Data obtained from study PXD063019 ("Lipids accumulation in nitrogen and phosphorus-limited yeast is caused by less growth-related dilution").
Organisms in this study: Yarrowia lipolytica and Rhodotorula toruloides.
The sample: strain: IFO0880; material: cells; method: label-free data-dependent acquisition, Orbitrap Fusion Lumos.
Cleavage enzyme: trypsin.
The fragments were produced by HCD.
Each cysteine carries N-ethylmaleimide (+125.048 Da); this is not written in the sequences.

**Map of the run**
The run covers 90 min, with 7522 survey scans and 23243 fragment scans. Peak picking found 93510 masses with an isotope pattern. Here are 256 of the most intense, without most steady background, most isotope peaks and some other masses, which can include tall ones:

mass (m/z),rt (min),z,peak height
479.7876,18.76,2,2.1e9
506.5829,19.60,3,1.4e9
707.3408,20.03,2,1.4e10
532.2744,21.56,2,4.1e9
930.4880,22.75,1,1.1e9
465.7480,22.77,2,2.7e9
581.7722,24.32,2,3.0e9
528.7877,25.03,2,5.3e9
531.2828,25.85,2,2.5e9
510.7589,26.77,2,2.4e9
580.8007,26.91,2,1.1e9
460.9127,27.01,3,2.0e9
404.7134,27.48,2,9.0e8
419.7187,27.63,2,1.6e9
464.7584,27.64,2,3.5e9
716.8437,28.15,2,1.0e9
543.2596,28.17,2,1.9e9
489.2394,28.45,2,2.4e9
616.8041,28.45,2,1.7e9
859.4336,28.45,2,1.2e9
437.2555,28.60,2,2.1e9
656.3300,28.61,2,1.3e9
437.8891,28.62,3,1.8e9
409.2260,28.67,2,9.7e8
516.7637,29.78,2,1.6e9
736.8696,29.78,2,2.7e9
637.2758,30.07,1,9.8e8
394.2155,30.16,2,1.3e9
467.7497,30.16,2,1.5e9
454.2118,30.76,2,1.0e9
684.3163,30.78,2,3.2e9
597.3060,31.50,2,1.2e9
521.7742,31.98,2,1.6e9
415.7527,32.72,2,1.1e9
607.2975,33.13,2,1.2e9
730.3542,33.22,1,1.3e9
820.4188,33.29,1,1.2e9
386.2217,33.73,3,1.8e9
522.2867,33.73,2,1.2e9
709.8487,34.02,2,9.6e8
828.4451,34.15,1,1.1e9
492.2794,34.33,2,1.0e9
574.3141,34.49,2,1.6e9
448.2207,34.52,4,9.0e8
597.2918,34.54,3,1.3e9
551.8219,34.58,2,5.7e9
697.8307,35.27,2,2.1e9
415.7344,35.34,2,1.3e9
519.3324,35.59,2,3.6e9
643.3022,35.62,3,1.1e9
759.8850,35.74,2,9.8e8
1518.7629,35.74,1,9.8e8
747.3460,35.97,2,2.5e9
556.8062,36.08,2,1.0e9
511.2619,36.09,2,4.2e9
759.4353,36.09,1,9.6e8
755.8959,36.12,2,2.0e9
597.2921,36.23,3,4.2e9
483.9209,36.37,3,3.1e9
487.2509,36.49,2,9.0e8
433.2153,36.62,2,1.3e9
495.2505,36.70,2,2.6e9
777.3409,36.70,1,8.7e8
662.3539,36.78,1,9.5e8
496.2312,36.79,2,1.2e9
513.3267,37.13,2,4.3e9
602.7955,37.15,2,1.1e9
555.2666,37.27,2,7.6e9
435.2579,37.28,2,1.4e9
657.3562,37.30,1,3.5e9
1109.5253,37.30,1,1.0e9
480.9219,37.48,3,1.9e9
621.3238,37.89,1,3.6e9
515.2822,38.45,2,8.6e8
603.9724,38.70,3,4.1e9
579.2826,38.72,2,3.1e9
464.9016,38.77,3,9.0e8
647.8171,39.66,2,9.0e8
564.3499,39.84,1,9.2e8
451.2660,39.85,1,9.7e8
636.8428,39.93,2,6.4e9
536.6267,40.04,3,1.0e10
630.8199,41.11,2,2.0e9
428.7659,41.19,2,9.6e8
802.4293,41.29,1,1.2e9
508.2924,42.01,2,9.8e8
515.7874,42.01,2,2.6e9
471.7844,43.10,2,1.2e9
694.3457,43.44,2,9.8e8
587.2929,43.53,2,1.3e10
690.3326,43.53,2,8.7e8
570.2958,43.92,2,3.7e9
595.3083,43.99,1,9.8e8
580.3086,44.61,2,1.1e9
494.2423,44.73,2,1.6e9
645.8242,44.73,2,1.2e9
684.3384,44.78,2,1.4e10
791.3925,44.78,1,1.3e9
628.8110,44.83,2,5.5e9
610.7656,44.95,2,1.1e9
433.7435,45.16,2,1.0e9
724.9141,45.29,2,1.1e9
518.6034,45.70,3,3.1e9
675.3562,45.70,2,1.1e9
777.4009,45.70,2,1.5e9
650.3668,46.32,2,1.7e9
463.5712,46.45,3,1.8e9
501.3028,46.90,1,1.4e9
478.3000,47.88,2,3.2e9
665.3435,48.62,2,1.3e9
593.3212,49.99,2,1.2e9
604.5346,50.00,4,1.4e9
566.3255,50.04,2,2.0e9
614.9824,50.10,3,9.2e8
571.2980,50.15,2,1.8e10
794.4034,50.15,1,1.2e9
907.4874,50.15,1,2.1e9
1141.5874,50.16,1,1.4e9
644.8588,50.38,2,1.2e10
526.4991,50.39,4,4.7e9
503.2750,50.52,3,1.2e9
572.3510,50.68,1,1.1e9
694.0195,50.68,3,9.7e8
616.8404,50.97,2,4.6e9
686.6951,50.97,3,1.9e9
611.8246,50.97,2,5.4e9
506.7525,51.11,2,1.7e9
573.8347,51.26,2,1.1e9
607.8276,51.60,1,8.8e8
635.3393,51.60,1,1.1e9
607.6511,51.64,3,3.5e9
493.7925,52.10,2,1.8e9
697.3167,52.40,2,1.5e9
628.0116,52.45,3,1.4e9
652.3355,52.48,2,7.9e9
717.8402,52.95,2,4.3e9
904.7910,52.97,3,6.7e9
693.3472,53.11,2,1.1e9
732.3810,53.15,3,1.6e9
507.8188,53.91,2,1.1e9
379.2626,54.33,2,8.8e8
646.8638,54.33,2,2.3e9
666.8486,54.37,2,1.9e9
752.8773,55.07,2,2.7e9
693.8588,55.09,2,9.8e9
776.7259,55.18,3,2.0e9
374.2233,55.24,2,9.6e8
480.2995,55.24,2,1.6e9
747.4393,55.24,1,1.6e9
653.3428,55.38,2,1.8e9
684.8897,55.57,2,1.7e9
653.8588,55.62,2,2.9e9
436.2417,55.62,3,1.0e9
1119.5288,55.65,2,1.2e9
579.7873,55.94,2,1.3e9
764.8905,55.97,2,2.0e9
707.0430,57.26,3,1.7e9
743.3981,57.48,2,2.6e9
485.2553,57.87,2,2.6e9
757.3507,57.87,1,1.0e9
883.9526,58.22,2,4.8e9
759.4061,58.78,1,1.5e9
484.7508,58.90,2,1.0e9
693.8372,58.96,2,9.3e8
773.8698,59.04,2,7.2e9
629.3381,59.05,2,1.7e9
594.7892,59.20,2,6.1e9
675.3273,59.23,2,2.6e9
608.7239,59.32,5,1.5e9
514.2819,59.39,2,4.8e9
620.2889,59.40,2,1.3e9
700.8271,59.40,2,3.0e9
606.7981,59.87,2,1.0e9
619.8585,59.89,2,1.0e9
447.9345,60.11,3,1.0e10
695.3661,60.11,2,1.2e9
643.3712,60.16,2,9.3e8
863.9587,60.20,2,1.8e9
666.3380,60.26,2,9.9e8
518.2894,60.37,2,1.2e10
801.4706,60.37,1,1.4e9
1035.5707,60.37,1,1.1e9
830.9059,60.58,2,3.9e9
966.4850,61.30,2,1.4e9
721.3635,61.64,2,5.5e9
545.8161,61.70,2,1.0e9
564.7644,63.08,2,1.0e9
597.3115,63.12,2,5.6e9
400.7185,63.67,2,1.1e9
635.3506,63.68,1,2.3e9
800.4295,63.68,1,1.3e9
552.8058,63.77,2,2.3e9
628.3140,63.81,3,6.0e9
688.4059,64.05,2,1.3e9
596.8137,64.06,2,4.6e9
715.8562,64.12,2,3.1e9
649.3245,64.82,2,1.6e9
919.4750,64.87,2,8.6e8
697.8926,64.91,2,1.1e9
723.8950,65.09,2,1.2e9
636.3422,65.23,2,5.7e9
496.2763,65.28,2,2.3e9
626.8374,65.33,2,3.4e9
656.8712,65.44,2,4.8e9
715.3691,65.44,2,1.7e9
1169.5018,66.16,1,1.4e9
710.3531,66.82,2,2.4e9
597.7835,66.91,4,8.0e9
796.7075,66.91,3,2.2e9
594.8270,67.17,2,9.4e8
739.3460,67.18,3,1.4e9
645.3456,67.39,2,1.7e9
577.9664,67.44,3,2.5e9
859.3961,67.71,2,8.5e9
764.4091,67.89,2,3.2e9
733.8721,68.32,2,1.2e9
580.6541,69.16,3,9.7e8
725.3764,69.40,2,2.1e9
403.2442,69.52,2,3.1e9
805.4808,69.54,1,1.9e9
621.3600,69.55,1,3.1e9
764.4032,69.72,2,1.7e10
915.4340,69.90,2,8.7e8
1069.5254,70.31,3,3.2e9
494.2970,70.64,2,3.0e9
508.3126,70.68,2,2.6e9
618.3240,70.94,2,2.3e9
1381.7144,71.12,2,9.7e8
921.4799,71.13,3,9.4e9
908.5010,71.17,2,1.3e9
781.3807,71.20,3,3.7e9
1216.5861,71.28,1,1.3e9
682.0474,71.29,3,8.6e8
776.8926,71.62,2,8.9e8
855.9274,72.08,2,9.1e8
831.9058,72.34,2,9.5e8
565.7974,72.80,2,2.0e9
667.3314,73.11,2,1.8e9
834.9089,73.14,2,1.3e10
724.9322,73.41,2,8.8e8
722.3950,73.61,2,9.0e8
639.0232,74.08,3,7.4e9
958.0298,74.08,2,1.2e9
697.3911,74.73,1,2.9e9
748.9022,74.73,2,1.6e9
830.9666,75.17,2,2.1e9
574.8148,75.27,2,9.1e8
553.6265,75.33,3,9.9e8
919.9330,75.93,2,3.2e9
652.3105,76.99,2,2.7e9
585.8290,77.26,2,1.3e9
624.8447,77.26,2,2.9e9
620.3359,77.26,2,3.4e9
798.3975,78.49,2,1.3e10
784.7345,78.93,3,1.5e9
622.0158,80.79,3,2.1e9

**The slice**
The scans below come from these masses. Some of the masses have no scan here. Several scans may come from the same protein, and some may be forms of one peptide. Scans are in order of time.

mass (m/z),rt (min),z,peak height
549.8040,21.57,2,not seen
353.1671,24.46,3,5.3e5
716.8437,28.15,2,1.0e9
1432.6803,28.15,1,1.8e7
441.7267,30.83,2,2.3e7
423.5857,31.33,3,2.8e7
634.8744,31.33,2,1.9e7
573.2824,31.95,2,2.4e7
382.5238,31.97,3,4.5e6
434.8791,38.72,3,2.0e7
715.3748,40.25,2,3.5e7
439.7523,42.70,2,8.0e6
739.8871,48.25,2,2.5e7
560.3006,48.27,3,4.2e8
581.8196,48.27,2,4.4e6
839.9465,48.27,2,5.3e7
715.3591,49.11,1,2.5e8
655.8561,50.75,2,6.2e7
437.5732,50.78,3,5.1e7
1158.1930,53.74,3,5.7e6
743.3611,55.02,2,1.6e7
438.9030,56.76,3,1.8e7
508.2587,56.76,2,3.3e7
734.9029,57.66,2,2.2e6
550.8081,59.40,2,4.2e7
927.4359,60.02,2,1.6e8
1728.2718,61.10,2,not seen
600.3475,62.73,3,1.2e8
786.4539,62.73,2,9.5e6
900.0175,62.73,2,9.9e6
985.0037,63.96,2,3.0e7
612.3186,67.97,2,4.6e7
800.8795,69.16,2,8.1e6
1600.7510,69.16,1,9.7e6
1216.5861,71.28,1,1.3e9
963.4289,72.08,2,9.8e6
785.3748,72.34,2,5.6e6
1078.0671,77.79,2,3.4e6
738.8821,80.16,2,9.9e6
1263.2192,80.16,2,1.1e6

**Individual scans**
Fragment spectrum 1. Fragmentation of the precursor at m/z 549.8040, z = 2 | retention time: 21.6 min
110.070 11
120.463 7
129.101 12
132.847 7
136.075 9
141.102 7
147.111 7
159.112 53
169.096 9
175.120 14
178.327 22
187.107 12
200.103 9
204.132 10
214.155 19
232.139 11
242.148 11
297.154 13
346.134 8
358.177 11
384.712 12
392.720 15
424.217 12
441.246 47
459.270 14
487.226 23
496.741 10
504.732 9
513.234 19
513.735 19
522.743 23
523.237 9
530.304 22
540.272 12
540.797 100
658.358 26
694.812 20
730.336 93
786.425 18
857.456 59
Call: QLAQQAQVGR
Confidence: firm, 99%
Peak assignments: 175.12 is y1, 200.10 is internal AQ, 214.16 is a2, 232.14 is y2, 242.15 is b2, 424.22 is b4-NH3, 441.25 is b4, 459.27 is y4, 530.30 is y5, 540.80 is precursor-H2O 2+, 658.36 is y6, 786.43 is y7, 857.46 is y8

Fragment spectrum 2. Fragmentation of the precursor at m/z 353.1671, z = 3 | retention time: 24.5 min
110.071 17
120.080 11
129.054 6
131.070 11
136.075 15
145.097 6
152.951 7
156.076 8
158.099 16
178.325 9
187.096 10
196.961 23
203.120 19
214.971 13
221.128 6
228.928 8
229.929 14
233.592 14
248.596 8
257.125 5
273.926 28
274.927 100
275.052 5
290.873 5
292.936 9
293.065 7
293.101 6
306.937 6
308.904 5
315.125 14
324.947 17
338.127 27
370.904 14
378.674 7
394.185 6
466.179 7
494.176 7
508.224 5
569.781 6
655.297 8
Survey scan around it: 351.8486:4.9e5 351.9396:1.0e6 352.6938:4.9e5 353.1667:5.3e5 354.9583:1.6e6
Call: MVATFNHTH
Confidence: good, 95%
Peak assignments: 110.07 is imm(H), 120.08 is imm(F), 156.08 is y1, 203.12 is a2, 257.13 is y2, 378.67 is y6 2+, 394.19 is y3, 508.22 is y4, 655.30 is y5

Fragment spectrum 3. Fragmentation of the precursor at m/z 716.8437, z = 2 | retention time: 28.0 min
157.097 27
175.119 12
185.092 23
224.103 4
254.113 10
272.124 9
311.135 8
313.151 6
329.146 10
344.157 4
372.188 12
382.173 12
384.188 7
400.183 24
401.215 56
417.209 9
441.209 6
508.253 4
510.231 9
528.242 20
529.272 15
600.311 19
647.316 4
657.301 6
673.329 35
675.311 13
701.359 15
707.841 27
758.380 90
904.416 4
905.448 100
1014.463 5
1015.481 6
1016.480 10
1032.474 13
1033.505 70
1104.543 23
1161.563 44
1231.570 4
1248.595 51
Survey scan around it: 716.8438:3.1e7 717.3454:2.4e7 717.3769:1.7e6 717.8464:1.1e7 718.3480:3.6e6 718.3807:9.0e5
Call: SPSGAQFGTAQPER
Confidence: firm, 99%
Peak assignments: 157.10 is a2, 175.12 is y1, 185.09 is b2, 254.11 is b3-H2O, 272.12 is b3, 311.14 is b4-H2O, 313.15 is internal PSGA, 329.15 is b4, 344.16 is internal SGAQ, 372.19 is a5, 382.17 is b5-H2O, 384.19 is y3-NH3, 400.18 is b5, 401.22 is y3, 441.21 is internal PSGAQ, 508.25 is y9-H2O 2+, 510.23 is b6-H2O, 528.24 is b6, 529.27 is y4, 600.31 is y5, 647.32 is a7, 657.30 is b7-H2O, 673.33 is y13 2+, 675.31 is b7, 701.36 is y6, 707.84 is precursor-H2O 2+, 758.38 is y7, 904.42 is b10, 905.45 is y8, 1014.46 is b11-H2O, 1016.48 is y9-NH3, 1032.47 is b11, 1033.51 is y9, 1104.54 is y10, 1161.56 is y11, 1231.57 is y12-NH3, 1248.60 is y12

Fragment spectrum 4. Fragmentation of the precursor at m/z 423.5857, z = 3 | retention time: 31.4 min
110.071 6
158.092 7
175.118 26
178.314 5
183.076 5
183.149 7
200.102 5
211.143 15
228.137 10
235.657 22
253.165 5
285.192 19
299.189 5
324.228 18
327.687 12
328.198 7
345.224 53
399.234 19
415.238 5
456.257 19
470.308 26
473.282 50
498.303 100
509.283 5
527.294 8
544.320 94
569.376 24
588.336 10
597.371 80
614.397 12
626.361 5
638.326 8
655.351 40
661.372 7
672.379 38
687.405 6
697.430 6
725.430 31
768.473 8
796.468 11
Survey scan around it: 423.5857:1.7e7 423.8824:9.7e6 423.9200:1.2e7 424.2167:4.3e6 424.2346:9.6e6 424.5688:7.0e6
Call: IREVVQAQGIR
Confidence: firm, 99%
Peak assignments: 158.09 is y1-NH3, 175.12 is y1, 200.10 is internal QA, 253.17 is b2-NH3, 299.19 is b5 2+, 328.20 is y3-NH3, 345.22 is y3, 399.23 is b3, 456.26 is y4-NH3, 470.31 is a4, 473.28 is y4, 498.30 is b4, 527.29 is y5-NH3, 544.32 is y5, 569.38 is a5, 597.37 is b5, 655.35 is y6-NH3, 672.38 is y6, 697.43 is a6, 725.43 is b6, 768.47 is a7, 796.47 is b7

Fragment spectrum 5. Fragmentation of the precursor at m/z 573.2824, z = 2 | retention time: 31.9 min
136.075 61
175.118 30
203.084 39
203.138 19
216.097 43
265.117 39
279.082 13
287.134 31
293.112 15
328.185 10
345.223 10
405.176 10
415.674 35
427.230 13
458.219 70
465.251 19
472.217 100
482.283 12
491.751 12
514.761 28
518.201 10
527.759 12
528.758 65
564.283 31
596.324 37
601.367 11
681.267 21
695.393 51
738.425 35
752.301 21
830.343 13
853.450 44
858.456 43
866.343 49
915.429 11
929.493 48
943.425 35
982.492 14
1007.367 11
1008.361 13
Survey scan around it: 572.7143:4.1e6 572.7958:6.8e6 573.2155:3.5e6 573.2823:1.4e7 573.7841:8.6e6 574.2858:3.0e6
Call: YEDHRELLA
Confidence: firm, 99%
Peak assignments: 136.08 is imm(Y), 203.14 is y2, 265.12 is a2, 293.11 is b2, 415.67 is b6 2+, 427.23 is y7 2+, 472.22 is b7 2+, 491.75 is y8 2+, 528.76 is b8 2+, 564.28 is precursor-H2O 2+, 601.37 is y5, 738.43 is y6, 830.34 is b6, 853.45 is y7, 915.43 is a7, 943.43 is b7, 982.49 is y8

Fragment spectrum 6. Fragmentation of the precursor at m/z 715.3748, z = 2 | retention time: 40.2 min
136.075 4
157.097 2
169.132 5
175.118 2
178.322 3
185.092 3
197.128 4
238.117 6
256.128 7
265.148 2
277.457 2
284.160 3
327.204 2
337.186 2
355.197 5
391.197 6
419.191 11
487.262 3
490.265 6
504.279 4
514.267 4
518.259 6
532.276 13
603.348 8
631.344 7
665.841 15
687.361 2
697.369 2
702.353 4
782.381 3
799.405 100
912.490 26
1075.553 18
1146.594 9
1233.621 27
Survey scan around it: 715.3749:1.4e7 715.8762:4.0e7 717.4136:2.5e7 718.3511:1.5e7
Call: VPSAYLPSQSPQR
Confidence: firm, 99%
Peak assignments: 136.08 is imm(Y), 157.10 is internal PS-CO, 169.13 is a2, 175.12 is y1, 185.09 is internal PS, 197.13 is b2, 238.12 is internal PSA-H2O, 256.13 is internal PSA, 284.16 is b3, 327.20 is a4, 337.19 is b4-H2O, 355.20 is b4, 391.20 is y7-H2O 2+, 419.19 is internal PSAY, 487.26 is y4, 490.27 is a5, 518.26 is b5, 532.28 is internal PSAYL, 603.35 is a6, 631.34 is b6, 665.84 is y12 2+, 702.35 is y6, 782.38 is y7-NH3, 799.41 is y7, 912.49 is y8, 1075.55 is y9, 1146.59 is y10, 1233.62 is y11

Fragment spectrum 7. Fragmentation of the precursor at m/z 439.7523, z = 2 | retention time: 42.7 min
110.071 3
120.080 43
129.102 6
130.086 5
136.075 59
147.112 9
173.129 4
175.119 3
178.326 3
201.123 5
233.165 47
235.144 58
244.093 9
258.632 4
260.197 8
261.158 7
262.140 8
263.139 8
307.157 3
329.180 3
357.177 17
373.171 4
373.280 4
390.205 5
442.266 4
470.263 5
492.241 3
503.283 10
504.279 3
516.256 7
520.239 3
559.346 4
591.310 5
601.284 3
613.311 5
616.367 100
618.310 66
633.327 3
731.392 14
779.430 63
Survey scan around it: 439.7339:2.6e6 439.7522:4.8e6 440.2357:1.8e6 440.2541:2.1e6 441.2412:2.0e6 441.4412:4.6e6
Call: VYGGELLK
Confidence: good, 90%
Peak assignments: 129.10 is y1-H2O, 130.09 is y1-NH3, 136.08 is imm(Y), 147.11 is y1, 235.14 is a2, 244.09 is internal GGE, 260.20 is y2, 263.14 is b2, 357.18 is internal GGEL, 373.28 is y3, 559.35 is y5, 616.37 is y6, 779.43 is y7

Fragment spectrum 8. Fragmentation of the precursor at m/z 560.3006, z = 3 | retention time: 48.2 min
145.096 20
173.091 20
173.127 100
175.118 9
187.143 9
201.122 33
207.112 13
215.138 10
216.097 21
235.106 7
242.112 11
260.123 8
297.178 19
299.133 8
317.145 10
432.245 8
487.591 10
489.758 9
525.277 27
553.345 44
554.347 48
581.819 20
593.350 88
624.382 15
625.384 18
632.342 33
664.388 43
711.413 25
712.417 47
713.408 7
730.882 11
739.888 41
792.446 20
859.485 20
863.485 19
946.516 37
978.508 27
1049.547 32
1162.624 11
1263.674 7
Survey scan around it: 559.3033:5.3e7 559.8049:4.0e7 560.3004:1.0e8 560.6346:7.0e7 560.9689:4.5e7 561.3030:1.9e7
Call: SLSQTLADAQAPAHIR
Confidence: firm, 99%
Peak assignments: 173.13 is a2, 175.12 is y1, 187.14 is internal TL-CO, 201.12 is b2, 215.14 is internal TL, 216.10 is internal SQ, 297.18 is y5 2+, 299.13 is internal SQT-H2O, 317.15 is internal SQT, 432.25 is y8 2+, 489.76 is y9 2+, 525.28 is y10 2+, 581.82 is y11 2+, 593.35 is y5, 632.34 is y12 2+, 664.39 is y6, 730.88 is y14-H2O 2+, 739.89 is y14 2+, 792.45 is y7, 863.49 is y8, 978.51 is y9, 1049.55 is y10, 1162.62 is y11, 1263.67 is y12

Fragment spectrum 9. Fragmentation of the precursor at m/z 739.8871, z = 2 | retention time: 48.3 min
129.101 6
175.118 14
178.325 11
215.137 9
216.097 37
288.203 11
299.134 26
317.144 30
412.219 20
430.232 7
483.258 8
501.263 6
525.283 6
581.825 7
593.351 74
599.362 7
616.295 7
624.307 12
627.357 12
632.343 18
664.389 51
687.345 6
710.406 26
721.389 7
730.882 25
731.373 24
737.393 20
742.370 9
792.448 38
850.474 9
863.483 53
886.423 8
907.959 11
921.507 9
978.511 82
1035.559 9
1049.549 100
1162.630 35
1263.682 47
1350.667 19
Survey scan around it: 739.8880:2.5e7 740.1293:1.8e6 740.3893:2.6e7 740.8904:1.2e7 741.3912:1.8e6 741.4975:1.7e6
Compared with scan 8, this peptide measures about 200.12 Da lighter. Shared peaks include that scan's y8, y9, y10, y10 2+, y11, y11 2+, y12 and y12 2+.
Call: SQTLADAQAPAHIR
Confidence: firm, 99%
Peak assignments: 175.12 is y1, 215.14 is internal TL, 216.10 is b2, 288.20 is y2, 299.13 is b3-H2O, 317.14 is b3, 412.22 is b4-H2O, 430.23 is b4, 483.26 is b5-H2O, 501.26 is b5, 525.28 is y10 2+, 581.83 is y11 2+, 593.35 is y5, 616.30 is b6, 632.34 is y12 2+, 664.39 is y6, 730.88 is precursor-H2O 2+, 731.37 is precursor-NH3 2+, 792.45 is y7, 863.48 is y8, 886.42 is b9, 978.51 is y9, 1049.55 is y10, 1162.63 is y11, 1263.68 is y12

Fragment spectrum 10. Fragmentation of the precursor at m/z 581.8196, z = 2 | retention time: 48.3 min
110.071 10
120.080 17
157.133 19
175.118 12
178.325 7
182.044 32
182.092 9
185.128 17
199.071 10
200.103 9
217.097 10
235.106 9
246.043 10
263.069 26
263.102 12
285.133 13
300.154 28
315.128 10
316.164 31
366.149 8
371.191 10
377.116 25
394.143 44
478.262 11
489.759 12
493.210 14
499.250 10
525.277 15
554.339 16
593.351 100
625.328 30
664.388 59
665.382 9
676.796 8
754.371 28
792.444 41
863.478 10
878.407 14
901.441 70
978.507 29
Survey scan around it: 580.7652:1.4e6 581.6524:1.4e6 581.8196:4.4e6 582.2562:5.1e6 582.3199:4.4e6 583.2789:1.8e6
Compared with scan 9, this peptide measures about 316.13 Da lighter. The peaks in common include that scan's y1, y5, y6, y7, y8, y9 and y10 2+. Shifted by that mass: scan 9's b5 to 185.13 (b2 here), b6 to 300.15 (b3 here).
Call: LADAQAPAHIR
Confidence: firm, 99%
Peak assignments: 110.07 is imm(H), 157.13 is a2, 175.12 is y1, 185.13 is b2, 200.10 is internal AQ, 300.15 is b3, 315.13 is internal DAQ, 371.19 is b4, 489.76 is y9 2+, 499.25 is b5, 525.28 is y10 2+, 593.35 is y5, 664.39 is y6, 792.44 is y7, 863.48 is y8, 978.51 is y9

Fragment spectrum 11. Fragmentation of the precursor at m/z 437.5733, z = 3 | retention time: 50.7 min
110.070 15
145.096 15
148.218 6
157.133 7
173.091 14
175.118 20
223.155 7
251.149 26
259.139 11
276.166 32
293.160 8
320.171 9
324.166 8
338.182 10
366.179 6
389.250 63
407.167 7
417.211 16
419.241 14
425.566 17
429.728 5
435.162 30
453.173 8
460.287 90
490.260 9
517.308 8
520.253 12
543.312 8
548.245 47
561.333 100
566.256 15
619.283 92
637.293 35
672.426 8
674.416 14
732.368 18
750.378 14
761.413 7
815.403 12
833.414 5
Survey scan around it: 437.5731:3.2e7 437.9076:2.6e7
Call: EADHLAITALTR
Confidence: firm, 99%
Peak assignments: 110.07 is imm(H), 173.09 is a2, 175.12 is y1, 223.16 is internal HL-CO, 251.15 is internal HL, 259.14 is y2-NH3, 276.17 is y2, 366.18 is internal DHL, 389.25 is y3, 417.21 is b8-H2O 2+, 435.16 is b4-H2O, 453.17 is b4, 460.29 is y4, 548.25 is b5-H2O, 561.33 is y5, 566.26 is b5, 619.28 is b6-H2O, 637.29 is b6, 674.42 is y6, 732.37 is b7-H2O, 750.38 is b7, 833.41 is b8-H2O

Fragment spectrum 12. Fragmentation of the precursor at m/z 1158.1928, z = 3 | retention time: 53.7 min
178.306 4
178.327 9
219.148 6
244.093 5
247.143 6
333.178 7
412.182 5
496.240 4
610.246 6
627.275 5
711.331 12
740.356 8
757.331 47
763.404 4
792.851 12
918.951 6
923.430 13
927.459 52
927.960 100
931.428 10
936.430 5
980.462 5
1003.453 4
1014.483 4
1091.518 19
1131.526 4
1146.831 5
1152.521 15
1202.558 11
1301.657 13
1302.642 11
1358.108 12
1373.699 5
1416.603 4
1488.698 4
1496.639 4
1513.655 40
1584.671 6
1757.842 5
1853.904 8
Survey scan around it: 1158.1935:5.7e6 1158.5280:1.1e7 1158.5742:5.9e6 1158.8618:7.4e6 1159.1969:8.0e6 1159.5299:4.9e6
Call: QDSVGSAIPLHNYSYQQAPGGNEQGYGSAYGEK
Confidence: good, 90%
Peak assignments: 244.09 is b2, 333.18 is y3, 412.18 is b4-H2O, 496.24 is y4, 627.28 is b7-H2O, 711.33 is y7, 740.36 is b8-H2O, 757.33 is y15 2+, 792.85 is y16 2+, 936.43 is b17-NH3 2+, 980.46 is b18 2+, 1152.52 is precursor-NH3 3+, 1358.11 is y25 2+, 1416.60 is y14, 1496.64 is y15-NH3, 1513.66 is y15

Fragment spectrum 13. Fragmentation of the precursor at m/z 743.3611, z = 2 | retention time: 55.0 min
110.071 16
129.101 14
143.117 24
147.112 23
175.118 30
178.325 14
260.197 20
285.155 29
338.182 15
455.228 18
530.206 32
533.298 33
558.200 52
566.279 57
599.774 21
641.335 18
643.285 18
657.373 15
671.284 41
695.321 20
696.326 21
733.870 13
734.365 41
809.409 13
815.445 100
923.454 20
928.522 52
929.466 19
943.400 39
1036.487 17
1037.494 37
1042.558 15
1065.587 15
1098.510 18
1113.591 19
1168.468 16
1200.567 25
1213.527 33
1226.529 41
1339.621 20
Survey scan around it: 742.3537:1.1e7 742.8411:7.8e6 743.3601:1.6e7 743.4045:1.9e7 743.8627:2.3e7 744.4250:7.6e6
Call: none found

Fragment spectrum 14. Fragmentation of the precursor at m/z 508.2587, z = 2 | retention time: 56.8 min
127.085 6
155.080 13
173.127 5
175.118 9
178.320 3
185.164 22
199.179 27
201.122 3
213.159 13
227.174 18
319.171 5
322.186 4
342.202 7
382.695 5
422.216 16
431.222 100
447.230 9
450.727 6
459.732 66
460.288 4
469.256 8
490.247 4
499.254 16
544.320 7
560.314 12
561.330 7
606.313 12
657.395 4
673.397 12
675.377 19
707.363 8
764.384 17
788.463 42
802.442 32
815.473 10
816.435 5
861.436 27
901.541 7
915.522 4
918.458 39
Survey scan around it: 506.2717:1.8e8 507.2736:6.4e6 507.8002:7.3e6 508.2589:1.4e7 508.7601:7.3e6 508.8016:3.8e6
Call: PGPGTHFFR
Confidence: firm, 99%
Peak assignments: 127.09 is a2, 155.08 is b2, 175.12 is y1, 322.19 is y2, 382.70 is y6 2+, 422.22 is y7-H2O 2+, 431.22 is y7 2+, 450.73 is y8-H2O 2+, 459.73 is y8 2+, 469.26 is y3, 499.25 is precursor-H2O 2+, 606.31 is y4, 707.36 is y5, 764.38 is y6, 861.44 is y7, 918.46 is y8

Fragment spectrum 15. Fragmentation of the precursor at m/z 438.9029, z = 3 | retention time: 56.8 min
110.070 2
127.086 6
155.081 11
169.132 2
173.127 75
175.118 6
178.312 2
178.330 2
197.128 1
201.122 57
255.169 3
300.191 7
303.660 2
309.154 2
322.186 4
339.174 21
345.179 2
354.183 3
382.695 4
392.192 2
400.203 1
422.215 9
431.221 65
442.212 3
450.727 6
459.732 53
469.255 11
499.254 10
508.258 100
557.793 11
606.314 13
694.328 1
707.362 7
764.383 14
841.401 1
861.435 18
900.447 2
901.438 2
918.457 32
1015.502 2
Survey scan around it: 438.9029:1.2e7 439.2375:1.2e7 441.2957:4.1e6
Relative to scan 14, this peptide measures about 299.18 Da heavier. The two peak together, so the shorter may have broken off the longer in the ion source. The peaks in common include scan 14's y4, y5, y6, y6 2+, y7, y7 2+, y8 and y8 2+.
Call: SLVPGPGTHFFR
Confidence: firm, 99%
Peak assignments: 110.07 is imm(H), 127.09 is internal PG-CO, 155.08 is internal PG, 169.13 is internal VP-CO, 173.13 is a2, 175.12 is y1, 197.13 is internal VP, 201.12 is b2, 300.19 is b3, 303.66 is y4 2+, 309.15 is internal PGPG, 322.19 is y2, 339.17 is y9 3+, 345.18 is y5-H2O 2+, 354.18 is y5 2+, 382.70 is y6 2+, 422.22 is y7-H2O 2+, 431.22 is y7 2+, 450.73 is y8-H2O 2+, 459.73 is y8 2+, 469.26 is y3, 499.25 is y9-H2O 2+, 508.26 is y9 2+, 557.79 is y10 2+, 606.31 is y4, 707.36 is y5, 764.38 is y6, 861.44 is y7, 900.45 is y8-H2O, 901.44 is y8-NH3, 918.46 is y8, 1015.50 is y9

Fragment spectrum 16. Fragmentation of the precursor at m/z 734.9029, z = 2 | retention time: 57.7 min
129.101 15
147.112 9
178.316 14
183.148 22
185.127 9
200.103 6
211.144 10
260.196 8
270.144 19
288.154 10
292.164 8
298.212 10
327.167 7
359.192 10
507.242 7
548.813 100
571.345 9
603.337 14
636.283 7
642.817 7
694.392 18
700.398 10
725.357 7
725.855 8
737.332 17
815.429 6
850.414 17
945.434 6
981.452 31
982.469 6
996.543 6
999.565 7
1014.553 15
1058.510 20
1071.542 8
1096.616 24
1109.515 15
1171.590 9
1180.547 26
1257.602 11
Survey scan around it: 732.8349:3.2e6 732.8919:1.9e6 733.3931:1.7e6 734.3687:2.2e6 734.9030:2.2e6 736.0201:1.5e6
Call: LAIINEDPTNGIAK
Confidence: firm, 98%
Peak assignments: 129.10 is y1-H2O, 147.11 is y1, 185.13 is b2, 298.21 is b3, 603.34 is y6, 700.40 is y7, 815.43 is y8, 1058.51 is y10, 1171.59 is y11

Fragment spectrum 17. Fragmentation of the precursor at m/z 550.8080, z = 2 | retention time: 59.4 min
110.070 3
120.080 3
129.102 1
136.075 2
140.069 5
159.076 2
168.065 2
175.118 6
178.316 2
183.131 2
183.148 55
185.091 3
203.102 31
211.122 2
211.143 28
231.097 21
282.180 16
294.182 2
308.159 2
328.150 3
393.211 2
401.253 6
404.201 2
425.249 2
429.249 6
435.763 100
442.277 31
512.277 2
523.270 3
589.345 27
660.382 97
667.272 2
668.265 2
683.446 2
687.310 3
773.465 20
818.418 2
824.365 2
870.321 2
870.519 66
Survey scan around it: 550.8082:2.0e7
Call: TEPIAFPAVR
Confidence: firm, 99%
Peak assignments: 120.08 is imm(F), 175.12 is y1, 183.15 is internal PI-CO, 203.10 is a2, 211.14 is internal PI, 231.10 is b2, 282.18 is internal PIA, 328.15 is b3, 425.25 is y4-NH3, 429.25 is internal PIAF, 435.76 is y8 2+, 442.28 is y4, 589.35 is y5, 660.38 is y6, 773.47 is y7, 870.52 is y8

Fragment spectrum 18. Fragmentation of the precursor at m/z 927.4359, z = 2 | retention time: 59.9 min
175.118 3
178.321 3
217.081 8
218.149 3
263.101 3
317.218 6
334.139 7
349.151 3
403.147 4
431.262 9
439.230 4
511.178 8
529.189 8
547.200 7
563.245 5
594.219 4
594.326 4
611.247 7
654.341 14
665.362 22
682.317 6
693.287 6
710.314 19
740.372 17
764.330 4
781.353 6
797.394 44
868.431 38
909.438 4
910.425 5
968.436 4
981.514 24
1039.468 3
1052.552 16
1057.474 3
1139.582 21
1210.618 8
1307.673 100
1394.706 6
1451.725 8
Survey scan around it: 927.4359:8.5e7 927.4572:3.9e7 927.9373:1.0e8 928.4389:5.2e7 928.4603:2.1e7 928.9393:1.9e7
Call: TDADGSPASALAGPGFTYR
Confidence: firm, 99%
Peak assignments: 175.12 is y1, 217.08 is b2, 403.15 is b4, 439.23 is y3, 529.19 is b6-H2O, 547.20 is b6, 654.34 is y13 2+, 740.37 is y6, 797.39 is y7, 868.43 is y8, 968.44 is b11-H2O, 981.51 is y9, 1039.47 is b12-H2O, 1052.55 is y10, 1057.47 is b12, 1139.58 is y11, 1210.62 is y12, 1307.67 is y13, 1394.71 is y14, 1451.73 is y15

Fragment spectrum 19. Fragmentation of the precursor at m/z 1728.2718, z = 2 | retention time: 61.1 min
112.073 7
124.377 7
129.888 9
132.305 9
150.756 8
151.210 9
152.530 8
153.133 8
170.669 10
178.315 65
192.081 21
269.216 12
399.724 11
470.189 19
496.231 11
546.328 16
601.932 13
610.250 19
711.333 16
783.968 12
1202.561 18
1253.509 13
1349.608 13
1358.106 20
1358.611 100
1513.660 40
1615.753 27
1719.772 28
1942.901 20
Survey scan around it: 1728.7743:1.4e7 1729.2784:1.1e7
Compared with scan 12, this peptide measures about 17.03 Da lighter. The peaks in common include that scan's y7, y15 and y25 2+.
Call: (-17.03)-QDSVGSAIPLHNYSYQQAPGGNEQGYGSAYGEK
Confidence: tentative, 60%
Peak assignments: 470.19 is b5, 610.25 is b7-H2O, 711.33 is y7, 1349.61 is y25-NH3 2+, 1358.11 is y25 2+, 1513.66 is y15, 1615.75 is b15, 1719.77 is precursor-NH3 2+, 1942.90 is b18

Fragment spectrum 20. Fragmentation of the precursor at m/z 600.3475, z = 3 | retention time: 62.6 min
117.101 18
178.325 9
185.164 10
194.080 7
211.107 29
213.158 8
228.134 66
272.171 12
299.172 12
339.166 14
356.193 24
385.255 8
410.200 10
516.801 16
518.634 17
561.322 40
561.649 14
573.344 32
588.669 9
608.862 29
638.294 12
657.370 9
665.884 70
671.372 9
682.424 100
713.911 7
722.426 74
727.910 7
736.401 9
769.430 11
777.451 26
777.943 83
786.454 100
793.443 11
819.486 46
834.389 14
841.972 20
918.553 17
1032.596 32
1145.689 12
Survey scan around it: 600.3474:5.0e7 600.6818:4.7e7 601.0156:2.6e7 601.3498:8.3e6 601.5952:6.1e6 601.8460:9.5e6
Call: VQQLNALNVHPSILPR
Confidence: firm, 99%
Peak assignments: 211.11 is b2-NH3, 228.13 is b2, 272.17 is y2, 299.17 is internal LNA, 339.17 is b3-NH3, 356.19 is b3, 385.26 is y3, 516.80 is y9 2+, 573.34 is y10 2+, 608.86 is y11 2+, 657.37 is y12-NH3 2+, 665.88 is y12 2+, 682.42 is y6, 713.91 is y13-NH3 2+, 722.43 is y13 2+, 777.45 is y14-H2O 2+, 777.94 is y14-NH3 2+, 786.45 is y14 2+, 819.49 is y7, 841.97 is y15-NH3 2+, 918.55 is y8, 1032.60 is y9, 1145.69 is y10

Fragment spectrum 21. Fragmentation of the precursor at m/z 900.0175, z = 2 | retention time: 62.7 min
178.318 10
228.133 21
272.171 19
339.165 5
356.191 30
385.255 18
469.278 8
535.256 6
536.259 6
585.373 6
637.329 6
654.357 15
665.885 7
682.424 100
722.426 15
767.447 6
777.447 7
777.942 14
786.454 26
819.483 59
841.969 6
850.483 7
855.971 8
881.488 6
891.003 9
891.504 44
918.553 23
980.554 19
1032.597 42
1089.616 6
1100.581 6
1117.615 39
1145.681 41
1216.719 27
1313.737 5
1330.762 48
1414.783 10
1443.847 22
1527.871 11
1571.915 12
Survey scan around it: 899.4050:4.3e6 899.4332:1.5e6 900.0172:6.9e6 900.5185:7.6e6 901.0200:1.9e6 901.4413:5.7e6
The same neutral mass as scan 20, at another charge and at about the same time. Shared peaks include that scan's y6, y7, y8, y9, y10, y12 2+, y13 2+ and y14 2+.
Call: VQQLNALNVHPSILPR
Confidence: firm, 99%
Peak assignments: 228.13 is b2, 272.17 is y2, 339.17 is b3-NH3, 356.19 is b3, 385.26 is y3, 469.28 is b4, 585.37 is y5, 637.33 is b6-NH3, 654.36 is b6, 665.89 is y12 2+, 682.42 is y6, 722.43 is y13 2+, 767.45 is b7, 777.45 is y14-H2O 2+, 777.94 is y14-NH3 2+, 786.45 is y14 2+, 819.48 is y7, 841.97 is y15-NH3 2+, 850.48 is y15 2+, 881.49 is b8, 891.50 is precursor-NH3 2+, 918.55 is y8, 980.55 is b9, 1032.60 is y9, 1089.62 is a10, 1100.58 is b10-NH3, 1117.62 is b10, 1145.68 is y10, 1216.72 is y11, 1313.74 is y12-NH3, 1330.76 is y12, 1414.78 is b13, 1443.85 is y13, 1527.87 is b14, 1571.92 is y14

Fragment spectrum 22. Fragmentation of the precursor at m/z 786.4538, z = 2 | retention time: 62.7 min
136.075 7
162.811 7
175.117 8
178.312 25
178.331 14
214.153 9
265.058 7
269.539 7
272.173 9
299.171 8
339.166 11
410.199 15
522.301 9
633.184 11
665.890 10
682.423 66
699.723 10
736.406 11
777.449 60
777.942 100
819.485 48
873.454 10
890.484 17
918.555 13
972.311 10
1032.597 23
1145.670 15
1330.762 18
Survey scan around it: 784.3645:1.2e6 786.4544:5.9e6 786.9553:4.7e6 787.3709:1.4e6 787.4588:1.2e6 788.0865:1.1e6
Against scan 21, this peptide measures about 227.13 Da lighter. The two peak together, so the shorter may have broken off the longer in the ion source. The peaks in common include that scan's y2, y6, y7, y8, y9, y10, y12 and y12 2+. Moved by the same mass: that scan's b10 to 890.48 (b8 here).
Call: QLNALNVHPSILPR
Confidence: firm, 99%
Peak assignments: 175.12 is y1, 214.15 is a2, 272.17 is y2, 299.17 is internal LNA, 339.17 is b3-NH3, 410.20 is b4-NH3, 522.30 is b5-H2O, 665.89 is y12 2+, 682.42 is y6, 736.41 is b7-NH3, 777.45 is precursor-H2O 2+, 777.94 is precursor-NH3 2+, 819.49 is y7, 873.45 is b8-NH3, 890.48 is b8, 918.56 is y8, 1032.60 is y9, 1145.67 is y10, 1330.76 is y12

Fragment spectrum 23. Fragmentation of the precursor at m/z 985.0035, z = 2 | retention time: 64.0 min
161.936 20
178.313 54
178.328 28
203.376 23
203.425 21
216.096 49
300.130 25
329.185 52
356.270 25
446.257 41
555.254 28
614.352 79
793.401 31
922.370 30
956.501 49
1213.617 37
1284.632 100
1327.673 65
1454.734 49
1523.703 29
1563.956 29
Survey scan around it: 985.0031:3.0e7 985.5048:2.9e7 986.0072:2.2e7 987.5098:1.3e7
Call: SQLWGIAQEAAAEPAPTTK
Confidence: good, 90%
Peak assignments: 216.10 is b2, 329.19 is b3, 446.26 is y4, 555.25 is b5-NH3, 614.35 is y6, 956.50 is y10, 1213.62 is y12, 1284.63 is y13, 1454.73 is y15

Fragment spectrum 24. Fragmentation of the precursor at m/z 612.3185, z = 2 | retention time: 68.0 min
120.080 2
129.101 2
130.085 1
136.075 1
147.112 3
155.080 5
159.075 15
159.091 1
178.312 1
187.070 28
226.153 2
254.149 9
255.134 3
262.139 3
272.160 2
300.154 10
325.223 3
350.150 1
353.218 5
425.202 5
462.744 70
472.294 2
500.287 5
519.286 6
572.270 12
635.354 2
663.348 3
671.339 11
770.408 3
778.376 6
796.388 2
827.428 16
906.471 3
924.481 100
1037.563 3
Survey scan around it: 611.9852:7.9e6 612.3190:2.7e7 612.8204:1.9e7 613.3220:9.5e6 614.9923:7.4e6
Call: DALPGVVFYDK
Confidence: firm, 99%
Peak assignments: 120.08 is imm(F), 129.10 is y1-H2O, 130.09 is y1-NH3, 136.08 is imm(Y), 147.11 is y1, 155.08 is internal PG, 159.08 is a2, 187.07 is b2, 254.15 is internal PGV, 262.14 is y2, 272.16 is a3, 300.15 is b3, 353.22 is internal PGVV, 425.20 is y3, 462.74 is y8 2+, 500.29 is internal PGVVF, 519.29 is y9 2+, 572.27 is y4, 663.35 is internal PGVVFY, 671.34 is y5, 770.41 is y6, 827.43 is y7, 906.47 is y8-H2O, 924.48 is y8, 1037.56 is y9

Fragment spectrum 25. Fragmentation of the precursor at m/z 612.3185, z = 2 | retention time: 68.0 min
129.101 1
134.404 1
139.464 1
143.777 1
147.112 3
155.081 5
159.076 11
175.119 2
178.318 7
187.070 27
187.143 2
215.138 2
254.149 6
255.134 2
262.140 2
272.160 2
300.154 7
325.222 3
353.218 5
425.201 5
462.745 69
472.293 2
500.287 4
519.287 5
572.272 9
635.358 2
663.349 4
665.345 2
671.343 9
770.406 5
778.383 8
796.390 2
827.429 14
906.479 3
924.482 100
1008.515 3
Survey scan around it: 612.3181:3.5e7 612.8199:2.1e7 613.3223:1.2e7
Same precursor as scan 24 and at about the same time. Recurring here: scan 24's y3, y4, y5, y6, y7, y8, y8 2+ and y9 2+.
Call: DALPGVVFYDK
Confidence: firm, 99%
Peak assignments: 129.10 is y1-H2O, 147.11 is y1, 155.08 is internal PG, 159.08 is a2, 187.07 is b2, 254.15 is internal PGV, 262.14 is y2, 272.16 is a3, 300.15 is b3, 353.22 is internal PGVV, 425.20 is y3, 462.75 is y8 2+, 500.29 is internal PGVVF, 519.29 is y9 2+, 572.27 is y4, 663.35 is internal PGVVFY, 671.34 is y5, 770.41 is y6, 827.43 is y7, 906.48 is y8-H2O, 924.48 is y8

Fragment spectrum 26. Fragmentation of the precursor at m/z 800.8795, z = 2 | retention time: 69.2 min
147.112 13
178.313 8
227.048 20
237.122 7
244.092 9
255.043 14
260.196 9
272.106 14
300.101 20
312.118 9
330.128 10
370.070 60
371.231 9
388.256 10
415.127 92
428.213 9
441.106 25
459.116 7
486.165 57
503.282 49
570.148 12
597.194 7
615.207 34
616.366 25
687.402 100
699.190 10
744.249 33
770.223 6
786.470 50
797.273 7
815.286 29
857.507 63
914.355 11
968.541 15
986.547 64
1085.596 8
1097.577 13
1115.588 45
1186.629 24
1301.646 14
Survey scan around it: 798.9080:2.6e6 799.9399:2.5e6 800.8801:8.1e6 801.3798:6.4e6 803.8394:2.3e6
Call: CADAEEAVAIDQIK
Confidence: firm, 99%
Peak assignments: 147.11 is y1, 244.09 is internal DQ, 260.20 is y2, 272.11 is a2, 300.10 is b2, 312.12 is internal AEE-H2O, 330.13 is internal AEE, 371.23 is y3-NH3, 388.26 is y3, 415.13 is b3, 428.21 is internal AIDQ, 486.17 is b4, 503.28 is y4, 597.19 is b5-H2O, 615.21 is b5, 616.37 is y5, 687.40 is y6, 744.25 is b6, 786.47 is y7, 797.27 is b7-H2O, 815.29 is b7, 857.51 is y8, 914.36 is b8, 968.54 is y9-H2O, 986.55 is y9, 1097.58 is y10-H2O, 1115.59 is y10, 1186.63 is y11, 1301.65 is y12

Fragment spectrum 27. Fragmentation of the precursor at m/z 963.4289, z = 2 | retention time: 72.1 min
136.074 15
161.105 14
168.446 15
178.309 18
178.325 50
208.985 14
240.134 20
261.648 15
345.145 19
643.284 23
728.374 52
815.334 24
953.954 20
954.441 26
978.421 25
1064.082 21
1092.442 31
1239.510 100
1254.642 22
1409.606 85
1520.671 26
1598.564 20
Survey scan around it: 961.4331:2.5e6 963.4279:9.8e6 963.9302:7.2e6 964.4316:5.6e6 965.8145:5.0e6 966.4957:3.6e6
Call: VTGMQGLFNYGDCGPNK
Confidence: good, 90%
Peak assignments: 136.07 is imm(Y), 240.13 is b3-H2O, 643.28 is y5, 815.33 is y7, 1092.44 is y9, 1239.51 is y10, 1409.61 is y12

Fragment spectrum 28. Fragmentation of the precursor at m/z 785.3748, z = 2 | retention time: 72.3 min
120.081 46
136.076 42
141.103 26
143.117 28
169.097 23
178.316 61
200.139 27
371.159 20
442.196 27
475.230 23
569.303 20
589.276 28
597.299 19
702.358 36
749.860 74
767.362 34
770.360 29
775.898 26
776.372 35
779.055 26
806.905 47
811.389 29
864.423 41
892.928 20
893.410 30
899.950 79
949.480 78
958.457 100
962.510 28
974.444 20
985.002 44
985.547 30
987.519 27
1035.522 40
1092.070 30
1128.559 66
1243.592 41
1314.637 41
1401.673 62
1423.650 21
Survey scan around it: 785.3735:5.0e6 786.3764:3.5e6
Call: APSADGIFDVSSFEK
Confidence: firm, 99%
Peak assignments: 120.08 is imm(F), 141.10 is a2, 169.10 is b2, 371.16 is internal PSAD, 442.20 is b5, 597.30 is y5, 749.86 is y14 2+, 776.37 is precursor-H2O 2+, 811.39 is y7, 958.46 is y8, 1128.56 is y10, 1243.59 is y11, 1314.64 is y12, 1401.67 is y13, 1423.65 is b14

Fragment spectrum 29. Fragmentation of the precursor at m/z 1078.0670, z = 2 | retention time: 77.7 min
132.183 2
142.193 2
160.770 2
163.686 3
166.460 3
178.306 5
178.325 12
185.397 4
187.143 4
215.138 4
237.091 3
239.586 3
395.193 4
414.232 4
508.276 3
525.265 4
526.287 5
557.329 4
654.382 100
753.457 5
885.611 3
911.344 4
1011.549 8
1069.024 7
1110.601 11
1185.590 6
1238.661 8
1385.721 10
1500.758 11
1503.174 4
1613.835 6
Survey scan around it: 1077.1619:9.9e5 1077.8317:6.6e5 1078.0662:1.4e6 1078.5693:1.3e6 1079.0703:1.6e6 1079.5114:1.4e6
Call: TLAQQLDFQVEEVPPAELK
Confidence: firm, 99%
Peak assignments: 187.14 is a2, 215.14 is b2, 395.19 is internal PPAE, 414.23 is b4, 508.28 is internal PPAEL, 525.27 is b5-NH3, 557.33 is y5, 654.38 is y6, 753.46 is y7, 1011.55 is y9, 1110.60 is y10, 1238.66 is y11, 1385.72 is y12, 1500.76 is y13, 1613.84 is y14

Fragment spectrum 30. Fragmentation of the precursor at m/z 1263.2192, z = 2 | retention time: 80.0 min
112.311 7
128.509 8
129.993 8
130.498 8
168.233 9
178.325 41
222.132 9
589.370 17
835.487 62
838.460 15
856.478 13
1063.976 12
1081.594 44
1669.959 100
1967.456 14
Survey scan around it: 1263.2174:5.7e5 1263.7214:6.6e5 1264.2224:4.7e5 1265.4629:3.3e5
Call: ILETQASLPPPALIPPTTTAAAPVR
Confidence: tentative, 60%
Peak assignments: 589.37 is internal PPPALI, 835.49 is y17 2+, 838.46 is b8-H2O, 856.48 is b8, 1081.59 is y11, 1669.96 is y17

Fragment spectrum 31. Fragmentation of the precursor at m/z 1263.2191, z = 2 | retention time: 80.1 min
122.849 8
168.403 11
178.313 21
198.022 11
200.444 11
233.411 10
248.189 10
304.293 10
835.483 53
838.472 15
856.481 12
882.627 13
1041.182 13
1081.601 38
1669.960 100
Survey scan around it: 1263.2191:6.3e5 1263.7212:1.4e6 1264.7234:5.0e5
Call: ILETQASLPPPALIPPTTTAAAPVR
Confidence: tentative, 60%
Peak assignments: 835.48 is y17 2+, 838.47 is b8-H2O, 856.48 is b8, 1081.60 is y11, 1669.96 is y17

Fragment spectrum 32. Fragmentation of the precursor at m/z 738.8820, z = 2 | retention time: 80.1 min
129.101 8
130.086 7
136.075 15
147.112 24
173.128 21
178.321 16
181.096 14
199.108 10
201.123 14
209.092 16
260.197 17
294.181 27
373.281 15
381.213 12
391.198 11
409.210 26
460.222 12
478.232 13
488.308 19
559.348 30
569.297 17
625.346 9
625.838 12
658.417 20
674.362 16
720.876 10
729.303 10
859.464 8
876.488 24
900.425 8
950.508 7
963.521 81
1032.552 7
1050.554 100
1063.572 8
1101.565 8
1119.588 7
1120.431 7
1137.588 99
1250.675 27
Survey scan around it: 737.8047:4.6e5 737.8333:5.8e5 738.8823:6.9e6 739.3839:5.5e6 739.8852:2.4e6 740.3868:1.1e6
Call: EPLSSSW(+31.99)VADLLK
Confidence: good, 90%
Peak assignments: 129.10 is y1-H2O, 130.09 is y1-NH3, 147.11 is y1, 173.13 is internal LS-CO, 199.11 is a2, 201.12 is internal LS, 209.09 is b2-H2O, 260.20 is y2, 373.28 is y3, 409.21 is b4-H2O, 488.31 is y4, 559.35 is y5, 569.30 is y10 2+, 625.84 is y11 2+, 658.42 is y6, 674.36 is y12 2+, 859.46 is y7-NH3, 876.49 is y7, 900.43 is b8-H2O, 963.52 is y8, 1032.55 is y9-H2O, 1050.55 is y9, 1119.59 is y10-H2O, 1137.59 is y10, 1250.68 is y11

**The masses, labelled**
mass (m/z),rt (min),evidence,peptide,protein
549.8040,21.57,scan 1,QLAQQAQVGR,BCS1 N terminal-domain containing protein (A0A0K3CGN4)
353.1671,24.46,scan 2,MVATFNHTH,mannose-1-phosphate guanylyltransferase (A0A511KKW9)
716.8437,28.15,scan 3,SPSGAQFGTAQPER,Heparinase II/III-like C-terminal domain-containing protein (A0A2T0ABP9)
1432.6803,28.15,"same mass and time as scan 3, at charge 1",SPSGAQFGTAQPER,Heparinase II/III-like C-terminal domain-containing protein (A0A2T0ABP9)
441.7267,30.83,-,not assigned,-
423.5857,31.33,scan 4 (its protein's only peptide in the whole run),IREVVQAQGIR,RHTO0S24e01178g1_1 (A0A061BML1) (rests on one peptide)
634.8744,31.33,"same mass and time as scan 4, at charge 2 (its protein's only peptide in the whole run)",IREVVQAQGIR,RHTO0S24e01178g1_1 (A0A061BML1) (rests on one peptide)
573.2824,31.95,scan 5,YEDHRELLA,mannose-1-phosphate guanylyltransferase (A0A511KKW9)
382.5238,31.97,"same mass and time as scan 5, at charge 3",YEDHRELLA,mannose-1-phosphate guanylyltransferase (A0A511KKW9)
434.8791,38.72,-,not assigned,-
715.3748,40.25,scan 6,VPSAYLPSQSPQR,SNF2 family DNA-dependent ATPase (A0A2T0ABB4)
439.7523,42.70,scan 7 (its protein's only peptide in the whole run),VYGGELLK,BY PROTMAP: gi|472584991|gb|EMS22566.1| acyl-CoA thioesteraes 11 [Rhodosporidium toruloides NP11] gi|647400872|emb|CDR46707.1| RHTO0S13e00452g1_1 [Rhodosporidium toruloides] (A0A0K3C8A7) (rests on one peptide)
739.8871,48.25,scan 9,SQTLADAQAPAHIR,Importin-95 (A0A2S9ZZB5)
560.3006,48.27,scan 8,SLSQTLADAQAPAHIR,Importin-95 (A0A2S9ZZB5)
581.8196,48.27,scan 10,LADAQAPAHIR,Importin-95 (A0A2S9ZZB5)
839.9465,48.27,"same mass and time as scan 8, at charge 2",SLSQTLADAQAPAHIR,Importin-95 (A0A2S9ZZB5)
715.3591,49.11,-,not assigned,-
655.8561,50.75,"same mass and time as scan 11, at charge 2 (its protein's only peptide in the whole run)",EADHLAITALTR,ubiquitinyl hydrolase 1 (A0A2S9ZZ36) (rests on one peptide)
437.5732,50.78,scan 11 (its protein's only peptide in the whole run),EADHLAITALTR,ubiquitinyl hydrolase 1 (A0A2S9ZZ36) (rests on one peptide)
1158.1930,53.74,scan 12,QDSVGSAIPLHNYSYQQAPGGNEQGYGSAYGEK,Heparinase II/III-like C-terminal domain-containing protein (A0A2T0ABP9)
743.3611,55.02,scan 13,not assigned,-
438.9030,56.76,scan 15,SLVPGPGTHFFR,BCS1 N terminal-domain containing protein (A0A0K3CGN4)
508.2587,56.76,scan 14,PGPGTHFFR,BCS1 N terminal-domain containing protein (A0A0K3CGN4)
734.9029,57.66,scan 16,LAIINEDPTNGIAK,Heparinase II/III-like C-terminal domain-containing protein (A0A2T0ABP9)
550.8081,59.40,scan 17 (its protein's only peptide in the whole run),TEPIAFPAVR,Signal peptidase subunit 3 (A0A061BMQ1) (rests on one peptide)
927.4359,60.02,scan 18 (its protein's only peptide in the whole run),TDADGSPASALAGPGFTYR,BY PROTMAP: gi|472580944|gb|EMS18705.1| transcription factor [Rhodosporidium toruloides NP11] gi|647402669|emb|CDR48882.1| RHTO0S21e00892g1_1 [Rhodosporidium toruloides] (A0A0K3CNX2) (rests on one peptide)
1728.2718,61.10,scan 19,(-17.03)-QDSVGSAIPLHNYSYQQAPGGNEQGYGSAYGEK (uncertain),"Heparinase II/III-like C-terminal domain-containing protein (A0A2T0ABP9), if the peptide is right"
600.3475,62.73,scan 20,VQQLNALNVHPSILPR,methionyl-tRNA formyltransferase (A0A0K3CPP9)
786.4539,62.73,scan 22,QLNALNVHPSILPR,methionyl-tRNA formyltransferase (A0A0K3CPP9)
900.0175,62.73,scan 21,VQQLNALNVHPSILPR,methionyl-tRNA formyltransferase (A0A0K3CPP9)
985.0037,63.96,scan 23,SQLWGIAQEAAAEPAPTTK,SNF2 family DNA-dependent ATPase (A0A2T0ABB4)
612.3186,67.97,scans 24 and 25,DALPGVVFYDK,methionyl-tRNA formyltransferase (A0A0K3CPP9)
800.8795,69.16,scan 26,CADAEEAVAIDQIK,methionyl-tRNA formyltransferase (A0A0K3CPP9)
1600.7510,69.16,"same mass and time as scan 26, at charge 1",CADAEEAVAIDQIK,methionyl-tRNA formyltransferase (A0A0K3CPP9)
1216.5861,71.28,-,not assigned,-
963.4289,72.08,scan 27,VTGMQGLFNYGDCGPNK,Heparinase II/III-like C-terminal domain-containing protein (A0A2T0ABP9)
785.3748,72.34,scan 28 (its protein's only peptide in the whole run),APSADGIFDVSSFEK,60S ribosomal protein L22 (A0A1D8NKW8) (rests on one peptide)
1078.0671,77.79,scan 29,TLAQQLDFQVEEVPPAELK,methionyl-tRNA formyltransferase (A0A0K3CPP9)
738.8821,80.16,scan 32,EPLSSSW(+31.99)VADLLK,Importin-95 (A0A2S9ZZB5)
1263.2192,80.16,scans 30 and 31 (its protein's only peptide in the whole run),ILETQASLPPPALIPPTTTAAAPVR (uncertain),"BY PROTMAP: gi|472587960|gb|EMS25456.1| homeobox protein YOX1/YHP1 [Rhodosporidium toruloides NP11] gi|647401537|emb|CDR47852.1| RHTO0S15e02740g1_1 [Rhodosporidium toruloides] (A0A0K3CI40), if the peptide is right (rests on one peptide)"

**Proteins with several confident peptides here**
- Scans 1, 14 and 15: 3 peptides of BCS1 N terminal-domain containing protein (FGENESH: predicted gene_3.623, A0A0K3CGN4). These scans cover residues 166-177 and 226-235 of its 518 residues.
- Scans 2 and 5: 2 peptides of mannose-1-phosphate guanylyltransferase (Rt10032_c13g5028, A0A511KKW9). These scans cover residues 247-255 and 372-380 of its 825 residues.
- Scans 3, 12, 16 and 27: 4 peptides of Heparinase II/III-like C-terminal domain-containing protein (AAT19DRAFT_14453, A0A2T0ABP9). These scans cover residues 6-38, 364-377, 449-465 and 724-737 of its 810 residues. Scan 19 may belong here too.
- Scans 6 and 23: 2 peptides of SNF2 family DNA-dependent ATPase (AAT19DRAFT_14315, A0A2T0ABB4). These scans cover residues 246-258 and 735-753 of its 1546 residues.
- Scans 8, 9, 10 and 32: 4 peptides of Importin-95 (AAT19DRAFT_10624, A0A2S9ZZB5). These scans cover residues 39-54 and 821-833 of its 865 residues.
- Scans 20, 21, 22, 24, 25, 26 and 29: 5 peptides of methionyl-tRNA formyltransferase (FGENESH: predicted gene_18.116, A0A0K3CPP9). These scans cover residues 101-119, 159-174, 338-348 and 357-370 of its 449 residues.